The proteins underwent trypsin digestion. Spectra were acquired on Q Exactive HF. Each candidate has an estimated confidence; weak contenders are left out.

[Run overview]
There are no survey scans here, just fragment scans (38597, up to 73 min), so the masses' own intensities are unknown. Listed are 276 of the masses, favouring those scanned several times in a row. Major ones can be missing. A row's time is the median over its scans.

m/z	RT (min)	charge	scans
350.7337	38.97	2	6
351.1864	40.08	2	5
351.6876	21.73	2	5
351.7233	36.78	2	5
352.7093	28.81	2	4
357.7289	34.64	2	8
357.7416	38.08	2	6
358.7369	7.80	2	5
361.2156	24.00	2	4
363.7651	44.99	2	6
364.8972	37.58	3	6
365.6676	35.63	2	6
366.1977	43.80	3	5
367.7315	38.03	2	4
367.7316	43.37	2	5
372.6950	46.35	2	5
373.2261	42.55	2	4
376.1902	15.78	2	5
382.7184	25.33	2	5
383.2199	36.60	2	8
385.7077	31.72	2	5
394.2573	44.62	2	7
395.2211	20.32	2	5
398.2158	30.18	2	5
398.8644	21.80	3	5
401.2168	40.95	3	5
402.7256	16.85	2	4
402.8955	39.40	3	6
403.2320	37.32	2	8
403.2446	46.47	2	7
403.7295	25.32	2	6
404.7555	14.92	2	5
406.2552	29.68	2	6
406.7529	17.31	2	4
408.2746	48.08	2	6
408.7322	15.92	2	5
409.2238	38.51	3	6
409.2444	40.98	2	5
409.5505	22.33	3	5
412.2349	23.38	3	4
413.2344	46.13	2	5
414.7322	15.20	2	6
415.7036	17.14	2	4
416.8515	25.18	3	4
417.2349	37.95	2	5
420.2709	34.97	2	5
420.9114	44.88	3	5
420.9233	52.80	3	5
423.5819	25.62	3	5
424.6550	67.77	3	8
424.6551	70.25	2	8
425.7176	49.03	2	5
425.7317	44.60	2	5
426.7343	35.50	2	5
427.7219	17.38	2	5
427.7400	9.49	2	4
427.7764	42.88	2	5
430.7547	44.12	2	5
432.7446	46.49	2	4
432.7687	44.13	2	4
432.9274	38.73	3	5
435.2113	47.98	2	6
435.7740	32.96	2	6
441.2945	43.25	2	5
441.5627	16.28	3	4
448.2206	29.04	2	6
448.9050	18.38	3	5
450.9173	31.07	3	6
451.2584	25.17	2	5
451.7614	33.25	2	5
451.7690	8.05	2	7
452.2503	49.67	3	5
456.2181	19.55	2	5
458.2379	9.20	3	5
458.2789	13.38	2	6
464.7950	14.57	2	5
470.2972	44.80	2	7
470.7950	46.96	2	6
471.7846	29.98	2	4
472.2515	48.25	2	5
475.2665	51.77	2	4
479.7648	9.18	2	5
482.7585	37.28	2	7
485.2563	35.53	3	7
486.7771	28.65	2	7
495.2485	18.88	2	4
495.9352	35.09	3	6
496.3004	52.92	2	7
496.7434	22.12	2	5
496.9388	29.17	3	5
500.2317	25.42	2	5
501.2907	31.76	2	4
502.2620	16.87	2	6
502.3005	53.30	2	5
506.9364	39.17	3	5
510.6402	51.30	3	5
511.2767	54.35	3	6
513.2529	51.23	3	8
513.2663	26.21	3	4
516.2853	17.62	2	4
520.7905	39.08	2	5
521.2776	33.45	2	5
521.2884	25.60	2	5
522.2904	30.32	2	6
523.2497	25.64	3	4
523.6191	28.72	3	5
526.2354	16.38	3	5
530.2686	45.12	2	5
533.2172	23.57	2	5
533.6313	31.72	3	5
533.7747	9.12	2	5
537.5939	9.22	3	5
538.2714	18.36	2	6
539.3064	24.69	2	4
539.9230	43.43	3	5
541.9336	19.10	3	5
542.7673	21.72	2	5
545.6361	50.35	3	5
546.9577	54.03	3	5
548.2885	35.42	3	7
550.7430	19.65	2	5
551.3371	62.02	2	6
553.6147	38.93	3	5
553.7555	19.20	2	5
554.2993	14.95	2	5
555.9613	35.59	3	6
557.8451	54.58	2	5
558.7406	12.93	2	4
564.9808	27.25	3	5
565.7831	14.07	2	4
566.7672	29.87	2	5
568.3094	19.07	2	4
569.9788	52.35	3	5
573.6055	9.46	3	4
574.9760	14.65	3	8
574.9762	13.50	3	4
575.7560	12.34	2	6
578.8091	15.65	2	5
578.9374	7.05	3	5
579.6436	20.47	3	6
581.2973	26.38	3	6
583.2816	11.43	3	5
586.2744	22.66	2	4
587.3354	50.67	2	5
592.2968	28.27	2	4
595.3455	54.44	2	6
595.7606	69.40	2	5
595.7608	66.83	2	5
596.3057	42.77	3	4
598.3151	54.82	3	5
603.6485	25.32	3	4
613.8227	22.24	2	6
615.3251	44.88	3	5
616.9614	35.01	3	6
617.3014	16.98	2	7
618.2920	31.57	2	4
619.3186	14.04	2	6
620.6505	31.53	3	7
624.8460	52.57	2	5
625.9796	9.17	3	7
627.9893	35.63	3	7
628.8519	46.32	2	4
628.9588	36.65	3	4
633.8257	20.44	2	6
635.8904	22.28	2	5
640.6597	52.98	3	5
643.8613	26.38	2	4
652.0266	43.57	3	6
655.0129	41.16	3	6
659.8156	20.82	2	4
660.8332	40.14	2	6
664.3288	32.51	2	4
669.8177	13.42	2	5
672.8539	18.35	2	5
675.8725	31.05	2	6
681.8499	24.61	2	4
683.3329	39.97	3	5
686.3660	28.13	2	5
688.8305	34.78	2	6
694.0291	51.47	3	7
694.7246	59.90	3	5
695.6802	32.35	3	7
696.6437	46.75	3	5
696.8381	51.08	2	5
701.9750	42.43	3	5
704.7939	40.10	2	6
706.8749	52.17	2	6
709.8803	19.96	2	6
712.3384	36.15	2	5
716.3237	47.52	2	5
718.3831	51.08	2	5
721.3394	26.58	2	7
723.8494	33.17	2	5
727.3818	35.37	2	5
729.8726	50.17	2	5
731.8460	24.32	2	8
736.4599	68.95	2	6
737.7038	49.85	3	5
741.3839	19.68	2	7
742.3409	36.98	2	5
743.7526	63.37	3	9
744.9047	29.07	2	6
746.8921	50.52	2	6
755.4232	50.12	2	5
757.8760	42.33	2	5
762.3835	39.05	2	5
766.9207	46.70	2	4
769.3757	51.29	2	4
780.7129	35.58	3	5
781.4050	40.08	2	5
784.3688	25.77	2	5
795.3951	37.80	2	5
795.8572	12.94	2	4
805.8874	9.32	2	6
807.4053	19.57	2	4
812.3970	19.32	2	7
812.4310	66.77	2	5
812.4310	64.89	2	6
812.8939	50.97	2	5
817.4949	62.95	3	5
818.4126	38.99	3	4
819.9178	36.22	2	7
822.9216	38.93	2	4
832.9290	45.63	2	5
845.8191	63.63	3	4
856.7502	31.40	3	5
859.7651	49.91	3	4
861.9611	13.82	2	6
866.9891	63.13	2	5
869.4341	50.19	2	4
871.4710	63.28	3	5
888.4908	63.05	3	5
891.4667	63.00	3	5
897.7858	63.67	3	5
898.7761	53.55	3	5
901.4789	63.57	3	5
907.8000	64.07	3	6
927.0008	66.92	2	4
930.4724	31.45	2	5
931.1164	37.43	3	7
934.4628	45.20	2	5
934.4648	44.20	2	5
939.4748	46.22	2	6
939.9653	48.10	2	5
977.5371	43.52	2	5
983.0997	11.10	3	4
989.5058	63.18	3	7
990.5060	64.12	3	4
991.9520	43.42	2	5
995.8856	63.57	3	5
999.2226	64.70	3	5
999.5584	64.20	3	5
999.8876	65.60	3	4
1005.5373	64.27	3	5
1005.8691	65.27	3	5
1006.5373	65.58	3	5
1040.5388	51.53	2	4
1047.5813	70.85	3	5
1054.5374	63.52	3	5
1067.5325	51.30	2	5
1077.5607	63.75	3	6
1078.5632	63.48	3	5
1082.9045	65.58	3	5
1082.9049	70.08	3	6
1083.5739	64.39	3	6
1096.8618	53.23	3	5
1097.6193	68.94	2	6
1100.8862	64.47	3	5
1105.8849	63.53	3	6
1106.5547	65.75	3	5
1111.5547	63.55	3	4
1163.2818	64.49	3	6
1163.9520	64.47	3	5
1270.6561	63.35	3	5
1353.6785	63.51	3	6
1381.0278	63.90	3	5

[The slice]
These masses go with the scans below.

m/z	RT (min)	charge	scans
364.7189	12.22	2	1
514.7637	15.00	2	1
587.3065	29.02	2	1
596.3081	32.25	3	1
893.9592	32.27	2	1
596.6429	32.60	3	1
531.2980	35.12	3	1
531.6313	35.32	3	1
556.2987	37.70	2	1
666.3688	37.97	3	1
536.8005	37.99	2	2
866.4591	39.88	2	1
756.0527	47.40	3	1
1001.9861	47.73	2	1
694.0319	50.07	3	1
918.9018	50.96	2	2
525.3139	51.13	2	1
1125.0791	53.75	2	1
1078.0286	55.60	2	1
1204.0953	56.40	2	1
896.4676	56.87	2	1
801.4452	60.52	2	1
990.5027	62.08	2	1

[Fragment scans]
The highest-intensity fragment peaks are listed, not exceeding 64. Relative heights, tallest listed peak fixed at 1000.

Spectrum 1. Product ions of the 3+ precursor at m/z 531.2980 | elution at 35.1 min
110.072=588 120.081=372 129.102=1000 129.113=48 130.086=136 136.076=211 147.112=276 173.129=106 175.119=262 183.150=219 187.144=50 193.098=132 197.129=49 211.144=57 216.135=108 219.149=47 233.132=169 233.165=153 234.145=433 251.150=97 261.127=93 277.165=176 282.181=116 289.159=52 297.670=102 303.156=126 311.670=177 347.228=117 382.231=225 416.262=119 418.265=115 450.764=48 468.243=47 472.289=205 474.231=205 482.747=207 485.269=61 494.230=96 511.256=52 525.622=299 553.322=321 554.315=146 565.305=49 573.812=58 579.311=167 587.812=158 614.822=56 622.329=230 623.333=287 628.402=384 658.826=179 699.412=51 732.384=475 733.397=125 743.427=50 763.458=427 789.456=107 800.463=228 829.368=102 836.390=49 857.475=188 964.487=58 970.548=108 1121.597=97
Fragment matches: y1+ at 147.112 | y2+ at 234.145 | y3+ at 347.228 | y4+ at 418.265 | y6+ at 628.402 | y7+ at 743.427 | y8+ at 857.475 | y9+ at 970.548 | y10++ at 554.315 | y14++ at 732.384 | b5+ at 485.269 | b6+ at 622.329 | b6++ at 311.670 | b9+ at 964.487 | b9++ at 482.747 | b11++ at 587.812 | b12++ at 623.333 | y1-H2O+ at 129.102 | y1-NH3+ at 130.086 | y2-H2O+ at 216.135 | b5-NH3+ at 468.243 | b6-NH3++ at 303.156 | b9-NH3++ at 474.231 | b11-NH3++ at 579.311 | b12-NH3++ at 614.822 | p-NH3+++ at 525.622 | internal-PL-CO at 183.150 | internal-PL at 211.144 | internal-IH at 251.150 | internal-PLA at 282.181 | immonium H at 110.072
Sequences that fit:
1. KGGEIHLNDPLAISK [99%]

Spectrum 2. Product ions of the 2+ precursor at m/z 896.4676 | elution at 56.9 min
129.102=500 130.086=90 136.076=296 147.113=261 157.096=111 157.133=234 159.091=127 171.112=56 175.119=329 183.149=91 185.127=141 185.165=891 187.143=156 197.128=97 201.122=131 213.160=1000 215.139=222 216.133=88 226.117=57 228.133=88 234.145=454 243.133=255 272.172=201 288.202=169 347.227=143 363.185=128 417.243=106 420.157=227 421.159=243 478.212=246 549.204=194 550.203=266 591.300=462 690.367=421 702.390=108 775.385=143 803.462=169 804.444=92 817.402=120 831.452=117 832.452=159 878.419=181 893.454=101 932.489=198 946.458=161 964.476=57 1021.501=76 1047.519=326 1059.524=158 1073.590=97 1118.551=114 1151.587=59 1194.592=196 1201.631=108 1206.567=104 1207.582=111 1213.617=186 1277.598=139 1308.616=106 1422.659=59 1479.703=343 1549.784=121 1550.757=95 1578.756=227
Fragment matches: y1+ at 147.113 | y2+ at 234.145 | y3+ at 363.185 | y4+ at 478.212 | y5+ at 591.300 | y6+ at 690.367 | y7+ at 803.462 | y8+ at 932.489 | y9+ at 1047.519 | y10+ at 1194.592 | y11+ at 1308.616 | y12+ at 1422.659 | y13+ at 1479.703 | y14+ at 1578.756 | b2+ at 213.160 | y1-H2O+ at 129.102 | y1-NH3+ at 130.086 | y2-H2O+ at 216.133 | a2+ at 185.165 | internal-VG at 157.096 | internal-EI-CO at 215.139 | internal-EI at 243.133
Sequences that fit:
1. IVVGNNFDEIVLDESK via the M+1 peak [50%]
2. VIVGNNFDEIVLDESK via the M+1 peak [45%]
More than one sequence is compatible with the scan.

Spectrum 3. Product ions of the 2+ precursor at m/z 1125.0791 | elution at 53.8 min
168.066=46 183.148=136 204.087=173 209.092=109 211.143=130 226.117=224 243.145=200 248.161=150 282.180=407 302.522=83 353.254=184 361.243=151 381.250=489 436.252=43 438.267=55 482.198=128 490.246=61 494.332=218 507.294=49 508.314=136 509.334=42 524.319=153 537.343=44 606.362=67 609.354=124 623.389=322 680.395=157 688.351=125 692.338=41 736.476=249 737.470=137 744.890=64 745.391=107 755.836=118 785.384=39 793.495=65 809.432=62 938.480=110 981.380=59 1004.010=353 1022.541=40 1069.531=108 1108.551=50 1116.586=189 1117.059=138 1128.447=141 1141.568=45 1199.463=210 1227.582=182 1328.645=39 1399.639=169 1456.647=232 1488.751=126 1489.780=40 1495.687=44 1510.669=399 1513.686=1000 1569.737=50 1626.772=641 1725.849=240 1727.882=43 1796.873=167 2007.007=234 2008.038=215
Fragment matches: y2+ at 248.161 | y3+ at 361.243 | y4+ at 508.314 | y5+ at 609.354 | y6+ at 680.395 | y7+ at 809.432 | y8+ at 938.480 | y9+ at 1069.531 | y11+ at 1227.582 | y13+ at 1399.639 | y14+ at 1456.647 | y15+ at 1513.686 | y16+ at 1626.772 | y17+ at 1725.849 | y18+ at 1796.873 | y20+ at 2007.007 | y20++ at 1004.010 | b2+ at 243.145 | b5+ at 524.319 | b6+ at 623.389 | b7+ at 736.476 | b8+ at 793.495 | b16+ at 1569.737 | b16++ at 785.384 | y15-H2O+ at 1495.687 | b2-NH3+ at 226.117 | b4-NH3+ at 436.252 | b5-NH3+ at 507.294 | b6-NH3+ at 606.362 | internal-PL-CO at 183.148 | internal-PL at 211.143 | internal-PLA at 282.180 | internal-PLAV at 381.250 | internal-PLAVI at 494.332
Sequences that fit:
1. NKPLAVIGGGDSAMEEATFLTK [99%]

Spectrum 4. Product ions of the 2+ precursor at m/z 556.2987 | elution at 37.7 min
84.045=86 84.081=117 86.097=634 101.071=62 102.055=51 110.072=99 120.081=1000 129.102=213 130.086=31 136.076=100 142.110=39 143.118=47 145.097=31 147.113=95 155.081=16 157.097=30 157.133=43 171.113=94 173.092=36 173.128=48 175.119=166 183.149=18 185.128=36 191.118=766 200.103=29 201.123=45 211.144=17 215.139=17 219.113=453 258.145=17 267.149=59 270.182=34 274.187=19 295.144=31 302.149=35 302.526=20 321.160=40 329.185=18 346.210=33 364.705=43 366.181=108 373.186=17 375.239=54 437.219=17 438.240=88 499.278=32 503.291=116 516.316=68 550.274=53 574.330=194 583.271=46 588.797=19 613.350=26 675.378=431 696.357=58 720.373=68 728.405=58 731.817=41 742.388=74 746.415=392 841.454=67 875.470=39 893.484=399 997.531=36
Fragment matches: no assignments
Sequences that fit: no reliable match

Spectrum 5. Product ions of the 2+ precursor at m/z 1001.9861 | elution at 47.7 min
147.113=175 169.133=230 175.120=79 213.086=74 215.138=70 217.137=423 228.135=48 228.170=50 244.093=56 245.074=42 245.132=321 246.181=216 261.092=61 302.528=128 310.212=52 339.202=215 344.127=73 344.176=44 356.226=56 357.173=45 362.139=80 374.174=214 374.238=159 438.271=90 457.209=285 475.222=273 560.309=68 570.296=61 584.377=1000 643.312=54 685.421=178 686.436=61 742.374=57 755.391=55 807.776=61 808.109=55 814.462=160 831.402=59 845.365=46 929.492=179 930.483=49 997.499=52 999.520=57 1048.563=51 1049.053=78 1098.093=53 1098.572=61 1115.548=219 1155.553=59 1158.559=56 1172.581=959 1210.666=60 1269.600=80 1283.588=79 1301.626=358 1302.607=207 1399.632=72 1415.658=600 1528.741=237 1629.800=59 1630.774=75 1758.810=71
Fragment matches: y1+ at 147.113 | y2+ at 246.181 | y3+ at 374.238 | y5+ at 584.377 | y6+ at 685.421 | y7+ at 814.462 | y8+ at 929.492 | y10+ at 1115.548 | y11+ at 1172.581 | y12+ at 1301.626 | y13+ at 1415.658 | y14+ at 1528.741 | y15+ at 1629.800 | y16+ at 1758.810 | b2+ at 245.132 | b3+ at 374.174 | b4+ at 475.222 | b7+ at 831.402 | y2-H2O+ at 228.170 | y3-H2O+ at 356.226 | y11-NH3+ at 1155.553 | y12-H2O+ at 1283.588 | b4-H2O+ at 457.209 | b5-H2O+ at 570.296 | a2+ at 217.137 | internal-TL at 215.138 | internal-LN at 228.135 | internal-NE at 244.093 | internal-ED at 245.074 | internal-ME at 261.092 | internal-PLQ at 339.202 | internal-MET-H2O at 344.127 | internal-MET at 362.139 | internal-PLQV at 438.271
Sequences that fit:
1. LMETLNEGGEDETPLQVK [99%]

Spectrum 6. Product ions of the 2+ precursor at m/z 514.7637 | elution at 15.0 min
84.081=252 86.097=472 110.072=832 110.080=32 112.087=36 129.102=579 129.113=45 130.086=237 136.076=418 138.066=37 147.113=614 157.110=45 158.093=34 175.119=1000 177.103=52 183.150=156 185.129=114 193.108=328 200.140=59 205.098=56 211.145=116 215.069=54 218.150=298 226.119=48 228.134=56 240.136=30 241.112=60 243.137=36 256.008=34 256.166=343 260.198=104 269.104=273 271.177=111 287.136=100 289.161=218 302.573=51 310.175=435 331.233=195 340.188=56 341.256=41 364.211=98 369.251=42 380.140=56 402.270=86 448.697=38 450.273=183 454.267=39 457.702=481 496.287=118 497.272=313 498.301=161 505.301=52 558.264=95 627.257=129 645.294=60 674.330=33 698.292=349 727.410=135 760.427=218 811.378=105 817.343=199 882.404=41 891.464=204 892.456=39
Fragment matches: y1+ at 147.113 | y2+ at 218.150 | y3+ at 331.233 | y4+ at 402.270 | y8+ at 760.427 | y9+ at 891.464 | b2+ at 269.104 | b6+ at 627.257 | b7+ at 698.292 | b8+ at 811.378 | b9+ at 882.404 | y1-H2O+ at 129.102 | y1-NH3+ at 130.086 | y2-H2O+ at 200.140 | b3-H2O+ at 380.140 | a2+ at 241.112 | internal-AAL at 256.166 | immonium K-NH3 at 84.081 | immonium L/I at 86.097 | immonium H at 110.072
Sequences that fit:
1. HMESAAALAK [99%]

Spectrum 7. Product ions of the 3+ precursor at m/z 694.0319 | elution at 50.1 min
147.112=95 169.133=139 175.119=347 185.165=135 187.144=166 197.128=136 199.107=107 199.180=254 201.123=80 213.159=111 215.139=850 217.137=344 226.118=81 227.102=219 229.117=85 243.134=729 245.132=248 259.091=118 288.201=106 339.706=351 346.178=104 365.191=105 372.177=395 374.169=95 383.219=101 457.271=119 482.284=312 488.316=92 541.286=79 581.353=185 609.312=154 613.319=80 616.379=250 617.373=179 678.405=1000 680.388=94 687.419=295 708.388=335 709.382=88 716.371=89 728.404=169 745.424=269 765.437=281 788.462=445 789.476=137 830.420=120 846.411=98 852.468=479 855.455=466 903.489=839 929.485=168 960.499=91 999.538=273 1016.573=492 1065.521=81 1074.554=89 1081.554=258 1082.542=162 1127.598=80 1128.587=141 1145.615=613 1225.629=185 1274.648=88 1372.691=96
Fragment matches: y1+ at 175.119 | y2+ at 288.201 | y4+ at 482.284 | y5+ at 581.353 | y6+ at 678.405 | y6++ at 339.706 | y7+ at 765.437 | y7++ at 383.219 | y8+ at 852.468 | y9+ at 999.538 | y10+ at 1128.587 | y11+ at 1225.629 | y11++ at 613.319 | y12+ at 1372.691 | b2+ at 245.132 | b5+ at 609.312 | b6+ at 708.388 | b7+ at 855.455 | b9+ at 1081.554 | a2+ at 217.137 | a6+ at 680.388 | internal-VQH at 365.191 | internal-FPE at 374.169
Sequences that fit:
1. MLVQHVFPEFSSPVGHLR [99%]

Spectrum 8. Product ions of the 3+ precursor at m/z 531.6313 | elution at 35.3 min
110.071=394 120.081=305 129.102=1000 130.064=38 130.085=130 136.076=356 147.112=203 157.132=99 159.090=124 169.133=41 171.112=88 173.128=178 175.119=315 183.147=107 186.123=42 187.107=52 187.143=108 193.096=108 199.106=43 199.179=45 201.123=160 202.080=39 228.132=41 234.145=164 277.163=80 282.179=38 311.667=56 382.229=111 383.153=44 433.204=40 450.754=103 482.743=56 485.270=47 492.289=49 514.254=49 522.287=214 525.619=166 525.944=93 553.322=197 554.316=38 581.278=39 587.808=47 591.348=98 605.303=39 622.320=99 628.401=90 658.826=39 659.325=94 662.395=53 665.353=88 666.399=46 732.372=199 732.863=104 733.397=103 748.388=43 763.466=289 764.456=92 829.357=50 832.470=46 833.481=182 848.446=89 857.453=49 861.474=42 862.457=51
Fragment matches: y1+ at 147.112 | y2+ at 234.145 | y6+ at 628.401 | y10++ at 554.316 | b2+ at 186.123 | b5+ at 485.270 | b6+ at 622.320 | b6++ at 311.667 | b9++ at 482.743 | b11++ at 587.808 | y1-H2O+ at 129.102 | y1-NH3+ at 130.085 | y4-NH3++ at 201.123 | b6-NH3+ at 605.303 | p-NH3+++ at 525.619 | internal-PLA at 282.179 | immonium H at 110.071
Sequences that fit:
1. KGGEIHLNDPLAISK via the M+1 peak [99%]

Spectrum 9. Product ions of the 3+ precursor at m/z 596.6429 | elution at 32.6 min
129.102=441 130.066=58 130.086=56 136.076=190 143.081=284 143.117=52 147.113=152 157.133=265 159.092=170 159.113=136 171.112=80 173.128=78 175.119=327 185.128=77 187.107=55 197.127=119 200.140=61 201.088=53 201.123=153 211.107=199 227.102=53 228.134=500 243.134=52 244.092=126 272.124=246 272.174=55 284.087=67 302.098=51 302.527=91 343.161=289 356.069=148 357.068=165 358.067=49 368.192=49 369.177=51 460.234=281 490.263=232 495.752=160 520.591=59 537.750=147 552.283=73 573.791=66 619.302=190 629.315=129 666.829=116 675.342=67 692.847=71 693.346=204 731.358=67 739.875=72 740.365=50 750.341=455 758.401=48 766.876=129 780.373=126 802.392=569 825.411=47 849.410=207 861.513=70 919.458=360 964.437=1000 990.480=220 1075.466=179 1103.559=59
Fragment matches: y1+ at 175.119 | y5+ at 675.342 | y7+ at 919.458 | y7++ at 460.234 | y8++ at 495.752 | y10++ at 573.791 | y13++ at 758.401 | b2+ at 143.081 | b3+ at 272.124 | y11-NH3++ at 629.315 | y12-H2O++ at 692.847 | y12-NH3++ at 693.346 | internal-GVA at 228.134
Sequences that fit:
1. AAELQQGVAPFEEKNR via the M+1 peak [90%]

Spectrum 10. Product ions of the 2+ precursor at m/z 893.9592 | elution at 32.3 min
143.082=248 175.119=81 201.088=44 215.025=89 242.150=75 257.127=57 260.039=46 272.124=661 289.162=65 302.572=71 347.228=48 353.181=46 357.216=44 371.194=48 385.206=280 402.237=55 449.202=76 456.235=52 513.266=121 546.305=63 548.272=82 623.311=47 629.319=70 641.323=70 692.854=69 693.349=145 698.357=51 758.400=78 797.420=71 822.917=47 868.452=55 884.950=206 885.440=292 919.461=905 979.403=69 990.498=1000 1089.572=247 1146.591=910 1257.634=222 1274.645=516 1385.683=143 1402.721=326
Fragment matches: y1+ at 175.119 | y2+ at 289.162 | y4+ at 546.305 | y7+ at 919.461 | y8+ at 990.498 | y9+ at 1089.572 | y10+ at 1146.591 | y11+ at 1274.645 | y12+ at 1402.721 | y13++ at 758.400 | y14++ at 822.917 | b2+ at 143.082 | b3+ at 272.124 | b4+ at 385.206 | b5+ at 513.266 | b6+ at 641.323 | b7+ at 698.357 | b8+ at 797.420 | b9+ at 868.452 | y11-NH3+ at 1257.634 | y11-NH3++ at 629.319 | y12-NH3+ at 1385.683 | y12-H2O++ at 692.854 | y12-NH3++ at 693.349 | b6-H2O+ at 623.311 | a4+ at 357.216 | p-H2O++ at 884.950 | p-NH3++ at 885.440 | internal-AE at 201.088 | internal-LQ at 242.150 | internal-QQ at 257.127 | internal-ELQ-H2O at 353.181 | internal-ELQ at 371.194
Sequences that fit:
1. AAELQQGVAPFEEKNR [99%]

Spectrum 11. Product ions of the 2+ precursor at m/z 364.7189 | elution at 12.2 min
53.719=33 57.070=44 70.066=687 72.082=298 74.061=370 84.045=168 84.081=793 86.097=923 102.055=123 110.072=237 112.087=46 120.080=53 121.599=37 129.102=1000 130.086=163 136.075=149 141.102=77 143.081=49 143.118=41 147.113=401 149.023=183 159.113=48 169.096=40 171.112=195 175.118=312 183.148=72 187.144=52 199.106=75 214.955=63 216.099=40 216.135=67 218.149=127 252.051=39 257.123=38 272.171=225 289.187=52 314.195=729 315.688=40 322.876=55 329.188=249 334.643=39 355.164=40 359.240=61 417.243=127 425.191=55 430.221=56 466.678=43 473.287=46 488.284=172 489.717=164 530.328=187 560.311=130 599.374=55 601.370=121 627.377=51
Fragment matches: y1+ at 147.113 | y2+ at 218.149 | y3+ at 289.187 | y4+ at 417.243 | y5+ at 530.328 | y6+ at 627.377 | y6++ at 314.195 | b2+ at 199.106 | y1-H2O+ at 129.102 | y1-NH3+ at 130.086 | a1+ at 74.061 | a2+ at 171.112 | internal-AA at 143.081 | immonium P at 70.066 | immonium Q-NH3 at 84.045 | immonium K-NH3 at 84.081 | immonium L/I at 86.097
Sequences that fit:
1. TPLQAAK [50%]
2. TPIQAAK [50%]
I/L variants: identical fragment masses.

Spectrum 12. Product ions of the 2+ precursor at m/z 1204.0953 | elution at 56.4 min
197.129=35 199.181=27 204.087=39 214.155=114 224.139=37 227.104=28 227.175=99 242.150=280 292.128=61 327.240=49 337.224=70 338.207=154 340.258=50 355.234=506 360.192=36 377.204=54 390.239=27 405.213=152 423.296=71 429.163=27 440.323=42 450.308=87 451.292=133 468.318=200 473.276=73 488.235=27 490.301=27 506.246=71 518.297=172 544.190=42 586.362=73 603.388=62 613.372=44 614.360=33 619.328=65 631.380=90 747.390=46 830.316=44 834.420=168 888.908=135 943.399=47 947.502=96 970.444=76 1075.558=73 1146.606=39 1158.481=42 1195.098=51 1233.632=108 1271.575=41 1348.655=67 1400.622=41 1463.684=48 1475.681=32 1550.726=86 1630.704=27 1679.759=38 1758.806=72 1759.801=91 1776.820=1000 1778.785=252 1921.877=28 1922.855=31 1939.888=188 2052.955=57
Fragment matches: y3+ at 377.204 | y4+ at 506.246 | y5+ at 619.328 | y6+ at 747.390 | y7+ at 834.420 | y8+ at 947.502 | y9+ at 1075.558 | y10+ at 1146.606 | y11+ at 1233.632 | y12+ at 1348.655 | y13+ at 1463.684 | y14+ at 1550.726 | y15+ at 1679.759 | y16+ at 1776.820 | y16++ at 888.908 | y17+ at 1939.888 | y17++ at 970.444 | y18+ at 2052.955 | b2+ at 242.150 | b3+ at 355.234 | b4+ at 468.318 | b5+ at 631.380 | y4-H2O+ at 488.235 | y16-H2O+ at 1758.806 | y16-NH3+ at 1759.801 | y17-H2O+ at 1921.877 | y17-NH3+ at 1922.855 | b2-H2O+ at 224.139 | b3-H2O+ at 337.224 | b3-NH3+ at 338.207 | b4-H2O+ at 450.308 | b4-NH3+ at 451.292 | b5-H2O+ at 613.372 | b5-NH3+ at 614.360 | a2+ at 214.155 | a3+ at 327.240 | a4+ at 440.323 | a5+ at 603.388 | p-H2O++ at 1195.098 | internal-LL-CO at 199.181 | internal-PE at 227.104 | internal-LL at 227.175 | internal-LLL at 340.258 | internal-LLY at 390.239 | internal-PESD at 429.163 | internal-PESDD at 544.190
Sequences that fit:
1. QLLLYPESDDSAQLSQIETEK [99%]

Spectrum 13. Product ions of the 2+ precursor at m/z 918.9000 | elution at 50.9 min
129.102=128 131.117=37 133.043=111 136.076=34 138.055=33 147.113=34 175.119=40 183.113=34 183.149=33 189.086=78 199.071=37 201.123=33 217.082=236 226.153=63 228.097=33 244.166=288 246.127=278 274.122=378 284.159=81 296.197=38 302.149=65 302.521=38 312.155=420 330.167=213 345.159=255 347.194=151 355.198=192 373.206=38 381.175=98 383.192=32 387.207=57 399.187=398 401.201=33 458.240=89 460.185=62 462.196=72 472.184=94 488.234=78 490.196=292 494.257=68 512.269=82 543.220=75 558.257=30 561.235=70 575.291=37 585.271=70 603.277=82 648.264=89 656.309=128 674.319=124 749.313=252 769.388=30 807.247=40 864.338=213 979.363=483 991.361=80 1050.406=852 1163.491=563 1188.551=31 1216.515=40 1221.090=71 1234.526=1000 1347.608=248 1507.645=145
Fragment matches: y1+ at 147.113 | y2+ at 244.166 | y3+ at 373.206 | y4+ at 488.234 | y5+ at 648.264 | y6+ at 749.313 | y7+ at 864.338 | y8+ at 979.363 | y9+ at 1050.406 | y10+ at 1163.491 | y11+ at 1234.526 | y12+ at 1347.608 | y13+ at 1507.645 | b2+ at 217.082 | b3+ at 330.167 | b4+ at 490.196 | b5+ at 603.277 | b6+ at 674.319 | y1-H2O+ at 129.102 | y2-H2O+ at 226.153 | y3-H2O+ at 355.198 | y11-H2O+ at 1216.515 | b2-H2O+ at 199.071 | b3-H2O+ at 312.155 | b4-H2O+ at 472.184 | b5-H2O+ at 585.271 | b6-H2O+ at 656.309 | b7-H2O+ at 769.388 | a2+ at 189.086 | internal-IC(+57.02)-CO at 246.127 | internal-IC(+57.02) at 274.122 | internal-C(+57.02)IA at 345.159 | internal-IC(+57.02)I at 387.207 | internal-IC(+57.02)IA at 458.240 | immonium C(cam) at 133.043
Sequences that fit:
1. DTIC(+57.02)IALADDTC(+57.02)DEPK [99%]

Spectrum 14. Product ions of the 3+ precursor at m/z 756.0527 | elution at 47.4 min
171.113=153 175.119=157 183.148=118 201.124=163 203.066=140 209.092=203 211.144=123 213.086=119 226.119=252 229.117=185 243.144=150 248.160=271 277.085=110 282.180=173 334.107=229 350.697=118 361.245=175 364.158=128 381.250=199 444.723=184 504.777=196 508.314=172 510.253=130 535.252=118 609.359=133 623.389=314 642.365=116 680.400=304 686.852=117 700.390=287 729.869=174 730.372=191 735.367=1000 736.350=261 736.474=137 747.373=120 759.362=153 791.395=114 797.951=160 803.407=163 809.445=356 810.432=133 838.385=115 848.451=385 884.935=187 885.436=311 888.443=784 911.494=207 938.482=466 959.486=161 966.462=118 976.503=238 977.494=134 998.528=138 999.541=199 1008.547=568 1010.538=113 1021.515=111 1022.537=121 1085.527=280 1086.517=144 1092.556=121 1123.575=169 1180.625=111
Fragment matches: y2+ at 248.160 | y3+ at 361.245 | y4+ at 508.314 | y5+ at 609.359 | y6+ at 680.400 | y7+ at 809.445 | y8+ at 938.482 | y9+ at 1085.527 | b2+ at 243.144 | b6+ at 623.389 | b7+ at 736.474 | b13+ at 1180.625 | y9-CH4SO+ at 1021.515 | b2-NH3+ at 226.119 | b12-NH3+ at 1092.556 | internal-PLA at 282.180 | internal-PLAV at 381.250
Sequences that fit:
1. NKPLAVIGGGDSAM(+15.99)EEATFLTK via the M+1 peak [99%]

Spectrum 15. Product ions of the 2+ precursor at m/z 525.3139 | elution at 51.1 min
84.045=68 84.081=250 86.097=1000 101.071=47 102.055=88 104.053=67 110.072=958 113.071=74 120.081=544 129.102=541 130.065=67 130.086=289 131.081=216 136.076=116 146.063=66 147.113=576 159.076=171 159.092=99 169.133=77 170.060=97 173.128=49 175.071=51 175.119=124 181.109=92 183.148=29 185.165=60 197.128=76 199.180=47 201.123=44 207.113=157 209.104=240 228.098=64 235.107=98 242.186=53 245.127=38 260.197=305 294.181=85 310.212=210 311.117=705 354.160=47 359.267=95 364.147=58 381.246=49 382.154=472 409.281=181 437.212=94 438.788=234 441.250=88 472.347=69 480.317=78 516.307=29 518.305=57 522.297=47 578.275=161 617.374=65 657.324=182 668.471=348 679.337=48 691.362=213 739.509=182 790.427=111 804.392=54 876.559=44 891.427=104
Fragment matches: y1+ at 147.113 | y2+ at 260.197 | y3+ at 359.267 | y4+ at 472.347 | y6+ at 668.471 | y7+ at 739.509 | y8+ at 876.559 | y8++ at 438.788 | b2+ at 311.117 | b3+ at 382.154 | b5+ at 578.275 | b6+ at 691.362 | b7+ at 790.427 | y1-H2O+ at 129.102 | y1-NH3+ at 130.086 | y2-H2O+ at 242.186 | b3-H2O+ at 364.147 | a1+ at 146.063 | a3+ at 354.160 | p-H2O++ at 516.307 | internal-PV-CO at 169.133 | internal-HA-CO at 181.109 | internal-PV at 197.128 | internal-HA at 209.104 | internal-PVL at 310.212 | internal-APVL at 381.246 | internal-PVLV at 409.281 | immonium K-NH3 at 84.081 | immonium L/I at 86.097 | immonium M at 104.053 | immonium H at 110.072
Sequences that fit:
1. (+42.01)-MHAPVLVLK [99%]

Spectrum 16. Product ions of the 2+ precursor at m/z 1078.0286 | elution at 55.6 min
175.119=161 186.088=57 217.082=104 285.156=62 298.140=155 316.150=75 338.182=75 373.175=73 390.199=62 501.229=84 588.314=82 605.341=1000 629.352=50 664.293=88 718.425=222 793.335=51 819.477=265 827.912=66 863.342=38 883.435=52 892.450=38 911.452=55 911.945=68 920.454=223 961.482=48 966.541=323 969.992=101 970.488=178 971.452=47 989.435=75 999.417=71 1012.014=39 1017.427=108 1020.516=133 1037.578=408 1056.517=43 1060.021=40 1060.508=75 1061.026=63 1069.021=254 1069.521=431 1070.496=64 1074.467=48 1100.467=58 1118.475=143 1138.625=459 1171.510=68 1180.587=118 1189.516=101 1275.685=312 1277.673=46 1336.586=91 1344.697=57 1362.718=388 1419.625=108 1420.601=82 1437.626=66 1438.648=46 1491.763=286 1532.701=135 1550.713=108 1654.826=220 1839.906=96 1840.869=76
Fragment matches: y1+ at 175.119 | y2+ at 338.182 | y5+ at 605.341 | y6+ at 718.425 | y7+ at 819.477 | y8+ at 966.541 | y9+ at 1037.578 | y10+ at 1138.625 | y11+ at 1275.685 | y12+ at 1362.718 | y13+ at 1491.763 | y14+ at 1654.826 | y14++ at 827.912 | y16+ at 1839.906 | y16++ at 920.454 | y17++ at 969.992 | y18++ at 1020.516 | b2+ at 217.082 | b3+ at 316.150 | b4+ at 373.175 | b5+ at 501.229 | b6+ at 664.293 | b7+ at 793.335 | b9+ at 1017.427 | b10+ at 1118.475 | b11+ at 1189.516 | b12+ at 1336.586 | b13+ at 1437.626 | b14+ at 1550.713 | y5-NH3+ at 588.314 | y12-H2O+ at 1344.697 | y15-NH3++ at 883.435 | y16-H2O++ at 911.452 | y16-NH3++ at 911.945 | y17-NH3++ at 961.482 | b3-H2O+ at 298.140 | b8-NH3+ at 863.342 | b9-H2O+ at 999.417 | b10-H2O+ at 1100.467 | b11-H2O+ at 1171.510 | b13-H2O+ at 1419.625 | b13-NH3+ at 1420.601 | b14-H2O+ at 1532.701 | a9+ at 989.435 | p-H2O++ at 1069.021 | p-NH3++ at 1069.521 | internal-GQ at 186.088 | internal-VGQ at 285.156 | y17++ isotope at 970.488
Sequences that fit:
1. DTVGQYESHTAFTLPGLYR [99%]

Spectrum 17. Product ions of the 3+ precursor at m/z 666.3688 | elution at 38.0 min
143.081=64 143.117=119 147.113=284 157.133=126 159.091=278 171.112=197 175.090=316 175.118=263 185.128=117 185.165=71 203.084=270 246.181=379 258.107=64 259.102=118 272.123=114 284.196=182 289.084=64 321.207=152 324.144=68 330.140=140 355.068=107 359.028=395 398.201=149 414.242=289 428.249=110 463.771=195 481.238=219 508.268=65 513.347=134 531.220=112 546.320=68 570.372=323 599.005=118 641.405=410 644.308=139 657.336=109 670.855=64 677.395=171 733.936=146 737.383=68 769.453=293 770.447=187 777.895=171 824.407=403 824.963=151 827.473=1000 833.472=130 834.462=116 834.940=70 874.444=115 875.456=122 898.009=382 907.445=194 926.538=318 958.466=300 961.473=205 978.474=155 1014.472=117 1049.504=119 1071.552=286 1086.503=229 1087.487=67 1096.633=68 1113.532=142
Fragment matches: y1+ at 175.118 | y4+ at 513.347 | y5+ at 570.372 | y6+ at 641.405 | y6++ at 321.207 | y7+ at 770.447 | y8+ at 827.473 | y8++ at 414.242 | y9+ at 926.538 | y9++ at 463.771 | y11+ at 1096.633 | y13++ at 677.395 | y14++ at 733.936 | y15++ at 769.453 | y16++ at 833.472 | y17++ at 898.009 | y17+++ at 599.005 | b2+ at 203.084 | b5+ at 531.220 | b6+ at 644.308 | b9+ at 958.466 | b10+ at 1071.552 | y16-NH3++ at 824.963 | a2+ at 175.090 | internal-GI-CO at 143.117 | internal-GI at 171.112 | internal-EQ at 258.107 | internal-LKEG at 428.249
Sequences that fit:
1. AMEQALKEGIVGEAGPLKR [99%]
Probably mixed in: LAWHSAGTFDVK (2+, m/z 666.34): y1+ at 147.113 | b2+ at 185.128 | y2+ at 246.181 | b4+ at 508.268 | y7+ at 737.383 | b8+ at 824.407 | y9+ at 961.473 | b10+ at 1086.503

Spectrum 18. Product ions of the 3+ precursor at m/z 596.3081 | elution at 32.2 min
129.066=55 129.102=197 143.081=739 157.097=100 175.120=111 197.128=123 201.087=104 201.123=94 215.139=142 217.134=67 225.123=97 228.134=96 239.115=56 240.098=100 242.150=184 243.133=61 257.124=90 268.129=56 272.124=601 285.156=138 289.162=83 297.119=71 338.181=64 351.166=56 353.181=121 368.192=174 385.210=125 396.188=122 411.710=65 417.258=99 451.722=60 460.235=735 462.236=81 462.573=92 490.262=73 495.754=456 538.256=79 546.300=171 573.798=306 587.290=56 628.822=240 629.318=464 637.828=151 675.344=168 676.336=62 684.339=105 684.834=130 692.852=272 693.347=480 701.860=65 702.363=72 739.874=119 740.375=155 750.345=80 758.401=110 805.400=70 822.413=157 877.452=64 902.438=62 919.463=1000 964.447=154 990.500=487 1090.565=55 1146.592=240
The same neutral mass as scan 10, at another charge and at about the same time. Recurring here: scan 10's b4+, y1+, y2+, y4+, y7+, y8+, y10+ and y13++.
Fragment matches: y1+ at 175.120 | y2+ at 289.162 | y3+ at 417.258 | y4+ at 546.300 | y5+ at 675.344 | y6+ at 822.413 | y6++ at 411.710 | y7+ at 919.463 | y7++ at 460.235 | y8+ at 990.500 | y8++ at 495.754 | y10+ at 1146.592 | y10++ at 573.798 | y11++ at 637.828 | y12++ at 701.860 | y13++ at 758.401 | b2+ at 143.081 | b3+ at 272.124 | b4+ at 385.210 | y7-NH3+ at 902.438 | y7-NH3++ at 451.722 | y11-H2O++ at 628.822 | y11-NH3++ at 629.318 | y12-H2O++ at 692.852 | y12-NH3++ at 693.347 | internal-GV-CO at 129.102 | internal-GV at 157.097 | internal-AE at 201.087 | internal-EL-CO at 215.139 | internal-EL-H2O at 225.123 | internal-GVA at 228.134 | internal-LQ at 242.150 | internal-EL at 243.133 | internal-QQ at 257.124 | internal-QGV at 285.156 | y12++ isotope at 702.363
Sequences that fit:
1. AAELQQGVAPFEEKNR [99%]

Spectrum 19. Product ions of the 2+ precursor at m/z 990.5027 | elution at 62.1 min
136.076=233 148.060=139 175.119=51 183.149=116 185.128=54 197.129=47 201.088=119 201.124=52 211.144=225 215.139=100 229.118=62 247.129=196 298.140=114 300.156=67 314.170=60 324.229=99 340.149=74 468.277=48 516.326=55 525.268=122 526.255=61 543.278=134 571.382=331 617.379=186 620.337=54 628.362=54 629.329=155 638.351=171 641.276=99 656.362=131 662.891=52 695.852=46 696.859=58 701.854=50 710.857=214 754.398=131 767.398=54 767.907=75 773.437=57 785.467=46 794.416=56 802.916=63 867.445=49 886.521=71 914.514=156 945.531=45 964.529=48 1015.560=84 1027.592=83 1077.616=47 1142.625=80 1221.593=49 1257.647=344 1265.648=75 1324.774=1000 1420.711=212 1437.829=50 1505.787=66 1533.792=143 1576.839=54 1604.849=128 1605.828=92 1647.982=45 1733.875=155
Fragment matches: y1+ at 148.060 | y2+ at 247.129 | b4+ at 516.326 | b5+ at 617.379 | b7+ at 785.467 | b8+ at 914.514 | b9+ at 1027.592 | b10+ at 1142.625 | b11+ at 1257.647 | b11++ at 629.329 | b12+ at 1420.711 | b12++ at 710.857 | b13+ at 1533.792 | b13++ at 767.398 | b14+ at 1604.849 | b14++ at 802.916 | b15+ at 1733.875 | b15++ at 867.445 | y2-H2O+ at 229.118 | b12-H2O++ at 701.854 | b14-NH3++ at 794.416 | a14+ at 1576.839 | internal-PAE at 298.140 | internal-AEV at 300.156 | internal-AEI at 314.170 | internal-PAEID at 526.255 | internal-PAEIDD at 641.276 | immonium Y at 136.076 | b13++ isotope at 767.907
Sequences that fit:
1. FRVLTPAEIDDYLAEVE [99%]

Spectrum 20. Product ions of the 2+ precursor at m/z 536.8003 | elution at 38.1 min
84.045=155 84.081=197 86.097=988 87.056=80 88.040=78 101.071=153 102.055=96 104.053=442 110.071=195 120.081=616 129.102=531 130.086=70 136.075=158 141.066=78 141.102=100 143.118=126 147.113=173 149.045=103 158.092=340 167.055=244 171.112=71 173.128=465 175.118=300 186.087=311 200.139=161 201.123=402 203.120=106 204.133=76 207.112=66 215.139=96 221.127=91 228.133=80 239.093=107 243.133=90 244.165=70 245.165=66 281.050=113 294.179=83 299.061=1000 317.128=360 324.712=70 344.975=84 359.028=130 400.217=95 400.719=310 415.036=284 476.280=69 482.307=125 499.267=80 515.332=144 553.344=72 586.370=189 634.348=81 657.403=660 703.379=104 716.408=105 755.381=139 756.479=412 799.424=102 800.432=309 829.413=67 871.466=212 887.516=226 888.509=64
Fragment matches: y1+ at 175.118 | y5+ at 515.332 | y6+ at 586.370 | y7+ at 657.403 | y8+ at 756.479 | y9+ at 887.516 | b2+ at 186.087 | b3+ at 317.128 | b9+ at 799.424 | a1+ at 87.056 | a2+ at 158.092 | immonium L/I at 86.097 | immonium M at 104.053
Sequences that fit:
1. NAMVAAGALVR [99%]

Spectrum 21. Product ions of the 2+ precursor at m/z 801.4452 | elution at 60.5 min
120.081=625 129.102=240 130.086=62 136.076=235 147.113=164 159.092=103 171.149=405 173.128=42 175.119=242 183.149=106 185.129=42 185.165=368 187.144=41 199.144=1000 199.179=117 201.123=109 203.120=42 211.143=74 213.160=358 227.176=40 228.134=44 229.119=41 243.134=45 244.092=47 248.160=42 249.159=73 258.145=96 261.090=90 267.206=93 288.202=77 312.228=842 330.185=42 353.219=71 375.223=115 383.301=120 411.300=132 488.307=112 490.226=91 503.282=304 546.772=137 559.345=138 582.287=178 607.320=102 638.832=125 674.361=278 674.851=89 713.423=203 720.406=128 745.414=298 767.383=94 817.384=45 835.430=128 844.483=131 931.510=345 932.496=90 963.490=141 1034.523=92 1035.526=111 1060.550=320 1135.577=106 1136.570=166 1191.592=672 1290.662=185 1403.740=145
Fragment matches: y1+ at 147.113 | y3+ at 375.223 | y4+ at 488.307 | y5+ at 559.345 | y7+ at 745.414 | y8+ at 844.483 | y9+ at 931.510 | y10+ at 1060.550 | y11+ at 1191.592 | y12+ at 1290.662 | y13+ at 1403.740 | b2+ at 199.144 | b3+ at 312.228 | b4+ at 411.300 | y1-H2O+ at 129.102 | y1-NH3+ at 130.086 | y2-H2O+ at 258.145 | a2+ at 171.149 | a4+ at 383.301 | internal-AL at 185.129 | internal-VL-CO at 185.165 | internal-VE-CO at 201.123 | internal-VL at 213.160 | internal-VE at 229.119 | internal-ME at 261.090
Sequences that fit:
1. VVLVMESVADALVEK [99%]

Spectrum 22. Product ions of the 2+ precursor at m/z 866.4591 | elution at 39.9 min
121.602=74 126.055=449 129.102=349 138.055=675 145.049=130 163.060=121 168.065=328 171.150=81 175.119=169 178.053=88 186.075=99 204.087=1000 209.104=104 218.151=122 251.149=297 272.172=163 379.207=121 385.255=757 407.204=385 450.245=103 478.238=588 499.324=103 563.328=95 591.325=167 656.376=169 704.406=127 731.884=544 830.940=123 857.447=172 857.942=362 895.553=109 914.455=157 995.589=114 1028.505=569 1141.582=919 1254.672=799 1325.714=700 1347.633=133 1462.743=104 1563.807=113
Fragment matches: y1+ at 175.119 | y2+ at 272.172 | y3+ at 385.255 | y6+ at 656.376 | y8+ at 914.455 | y9+ at 1028.505 | y10+ at 1141.582 | y11+ at 1254.672 | y12+ at 1325.714 | y13+ at 1462.743 | y13++ at 731.884 | y14+ at 1563.807 | y15++ at 830.940 | b4+ at 407.204 | b5+ at 478.238 | b6+ at 591.325 | b7+ at 704.406 | b13+ at 1347.633 | a4+ at 379.207 | a5+ at 450.245 | a6+ at 563.328 | p-H2O++ at 857.447 | p-NH3++ at 857.942 | internal-HA at 209.104
Sequences that fit:
1. APTHALLNEEGVDLPR [50%]
2. APTHAILNEEGVDLPR [50%]
I/L variants: identical fragment masses.

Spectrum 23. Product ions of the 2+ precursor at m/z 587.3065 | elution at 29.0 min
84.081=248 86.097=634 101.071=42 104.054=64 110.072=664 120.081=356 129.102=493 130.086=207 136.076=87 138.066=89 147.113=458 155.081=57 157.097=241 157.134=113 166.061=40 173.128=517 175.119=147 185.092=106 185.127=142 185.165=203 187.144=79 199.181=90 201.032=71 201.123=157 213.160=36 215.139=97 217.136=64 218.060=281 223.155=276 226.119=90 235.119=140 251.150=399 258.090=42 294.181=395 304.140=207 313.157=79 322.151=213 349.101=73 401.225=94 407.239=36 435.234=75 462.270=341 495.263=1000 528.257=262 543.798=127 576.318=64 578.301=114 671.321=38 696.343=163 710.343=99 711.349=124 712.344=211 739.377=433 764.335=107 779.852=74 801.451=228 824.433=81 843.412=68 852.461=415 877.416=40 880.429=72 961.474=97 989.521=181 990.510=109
Fragment matches: y1+ at 147.113 | y2+ at 294.181 | y4+ at 462.270 | y5+ at 576.318 | y6+ at 739.377 | y7+ at 852.461 | y8+ at 989.521 | y8++ at 495.263 | b2+ at 185.092 | b3+ at 322.151 | b4+ at 435.234 | b6+ at 712.344 | b8+ at 880.429 | y1-H2O+ at 129.102 | y1-NH3+ at 130.086 | b3-H2O+ at 304.140 | a2+ at 157.097 | a4+ at 407.239 | p-H2O++ at 578.301 | internal-HL-CO at 223.155 | internal-PH at 235.119 | internal-HL at 251.150 | internal-HLYN at 528.257 | immonium K-NH3 at 84.081 | immonium L/I at 86.097 | immonium H at 110.072 | immonium F at 120.081 | immonium Y at 136.076
Sequences that fit:
1. SPHLYNPAFK [99%]

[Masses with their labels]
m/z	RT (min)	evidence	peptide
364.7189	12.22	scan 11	TPLQAAK (I or L uncertain)
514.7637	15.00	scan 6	HMESAAALAK
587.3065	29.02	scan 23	SPHLYNPAFK
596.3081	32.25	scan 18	AAELQQGVAPFEEKNR
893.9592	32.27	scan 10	AAELQQGVAPFEEKNR
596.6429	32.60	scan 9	AAELQQGVAPFEEKNR via the M+1 peak
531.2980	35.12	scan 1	KGGEIHLNDPLAISK
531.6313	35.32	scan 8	KGGEIHLNDPLAISK via the M+1 peak
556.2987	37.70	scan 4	no label
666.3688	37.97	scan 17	AMEQALKEGIVGEAGPLKR
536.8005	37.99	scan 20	NAMVAAGALVR
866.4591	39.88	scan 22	APTHALLNEEGVDLPR (I or L uncertain)
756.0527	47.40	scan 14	NKPLAVIGGGDSAM(+15.99)EEATFLTK via the M+1 peak
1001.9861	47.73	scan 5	LMETLNEGGEDETPLQVK
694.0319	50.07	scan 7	MLVQHVFPEFSSPVGHLR
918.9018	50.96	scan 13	DTIC(+57.02)IALADDTC(+57.02)DEPK
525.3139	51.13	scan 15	(+42.01)-MHAPVLVLK
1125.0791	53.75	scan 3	NKPLAVIGGGDSAMEEATFLTK
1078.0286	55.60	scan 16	DTVGQYESHTAFTLPGLYR
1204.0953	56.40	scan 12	QLLLYPESDDSAQLSQIETEK
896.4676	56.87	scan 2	IVVGNNFDEIVLDESK via the M+1 peak (uncertain)
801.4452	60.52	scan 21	VVLVMESVADALVEK
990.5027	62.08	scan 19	FRVLTPAEIDDYLAEVE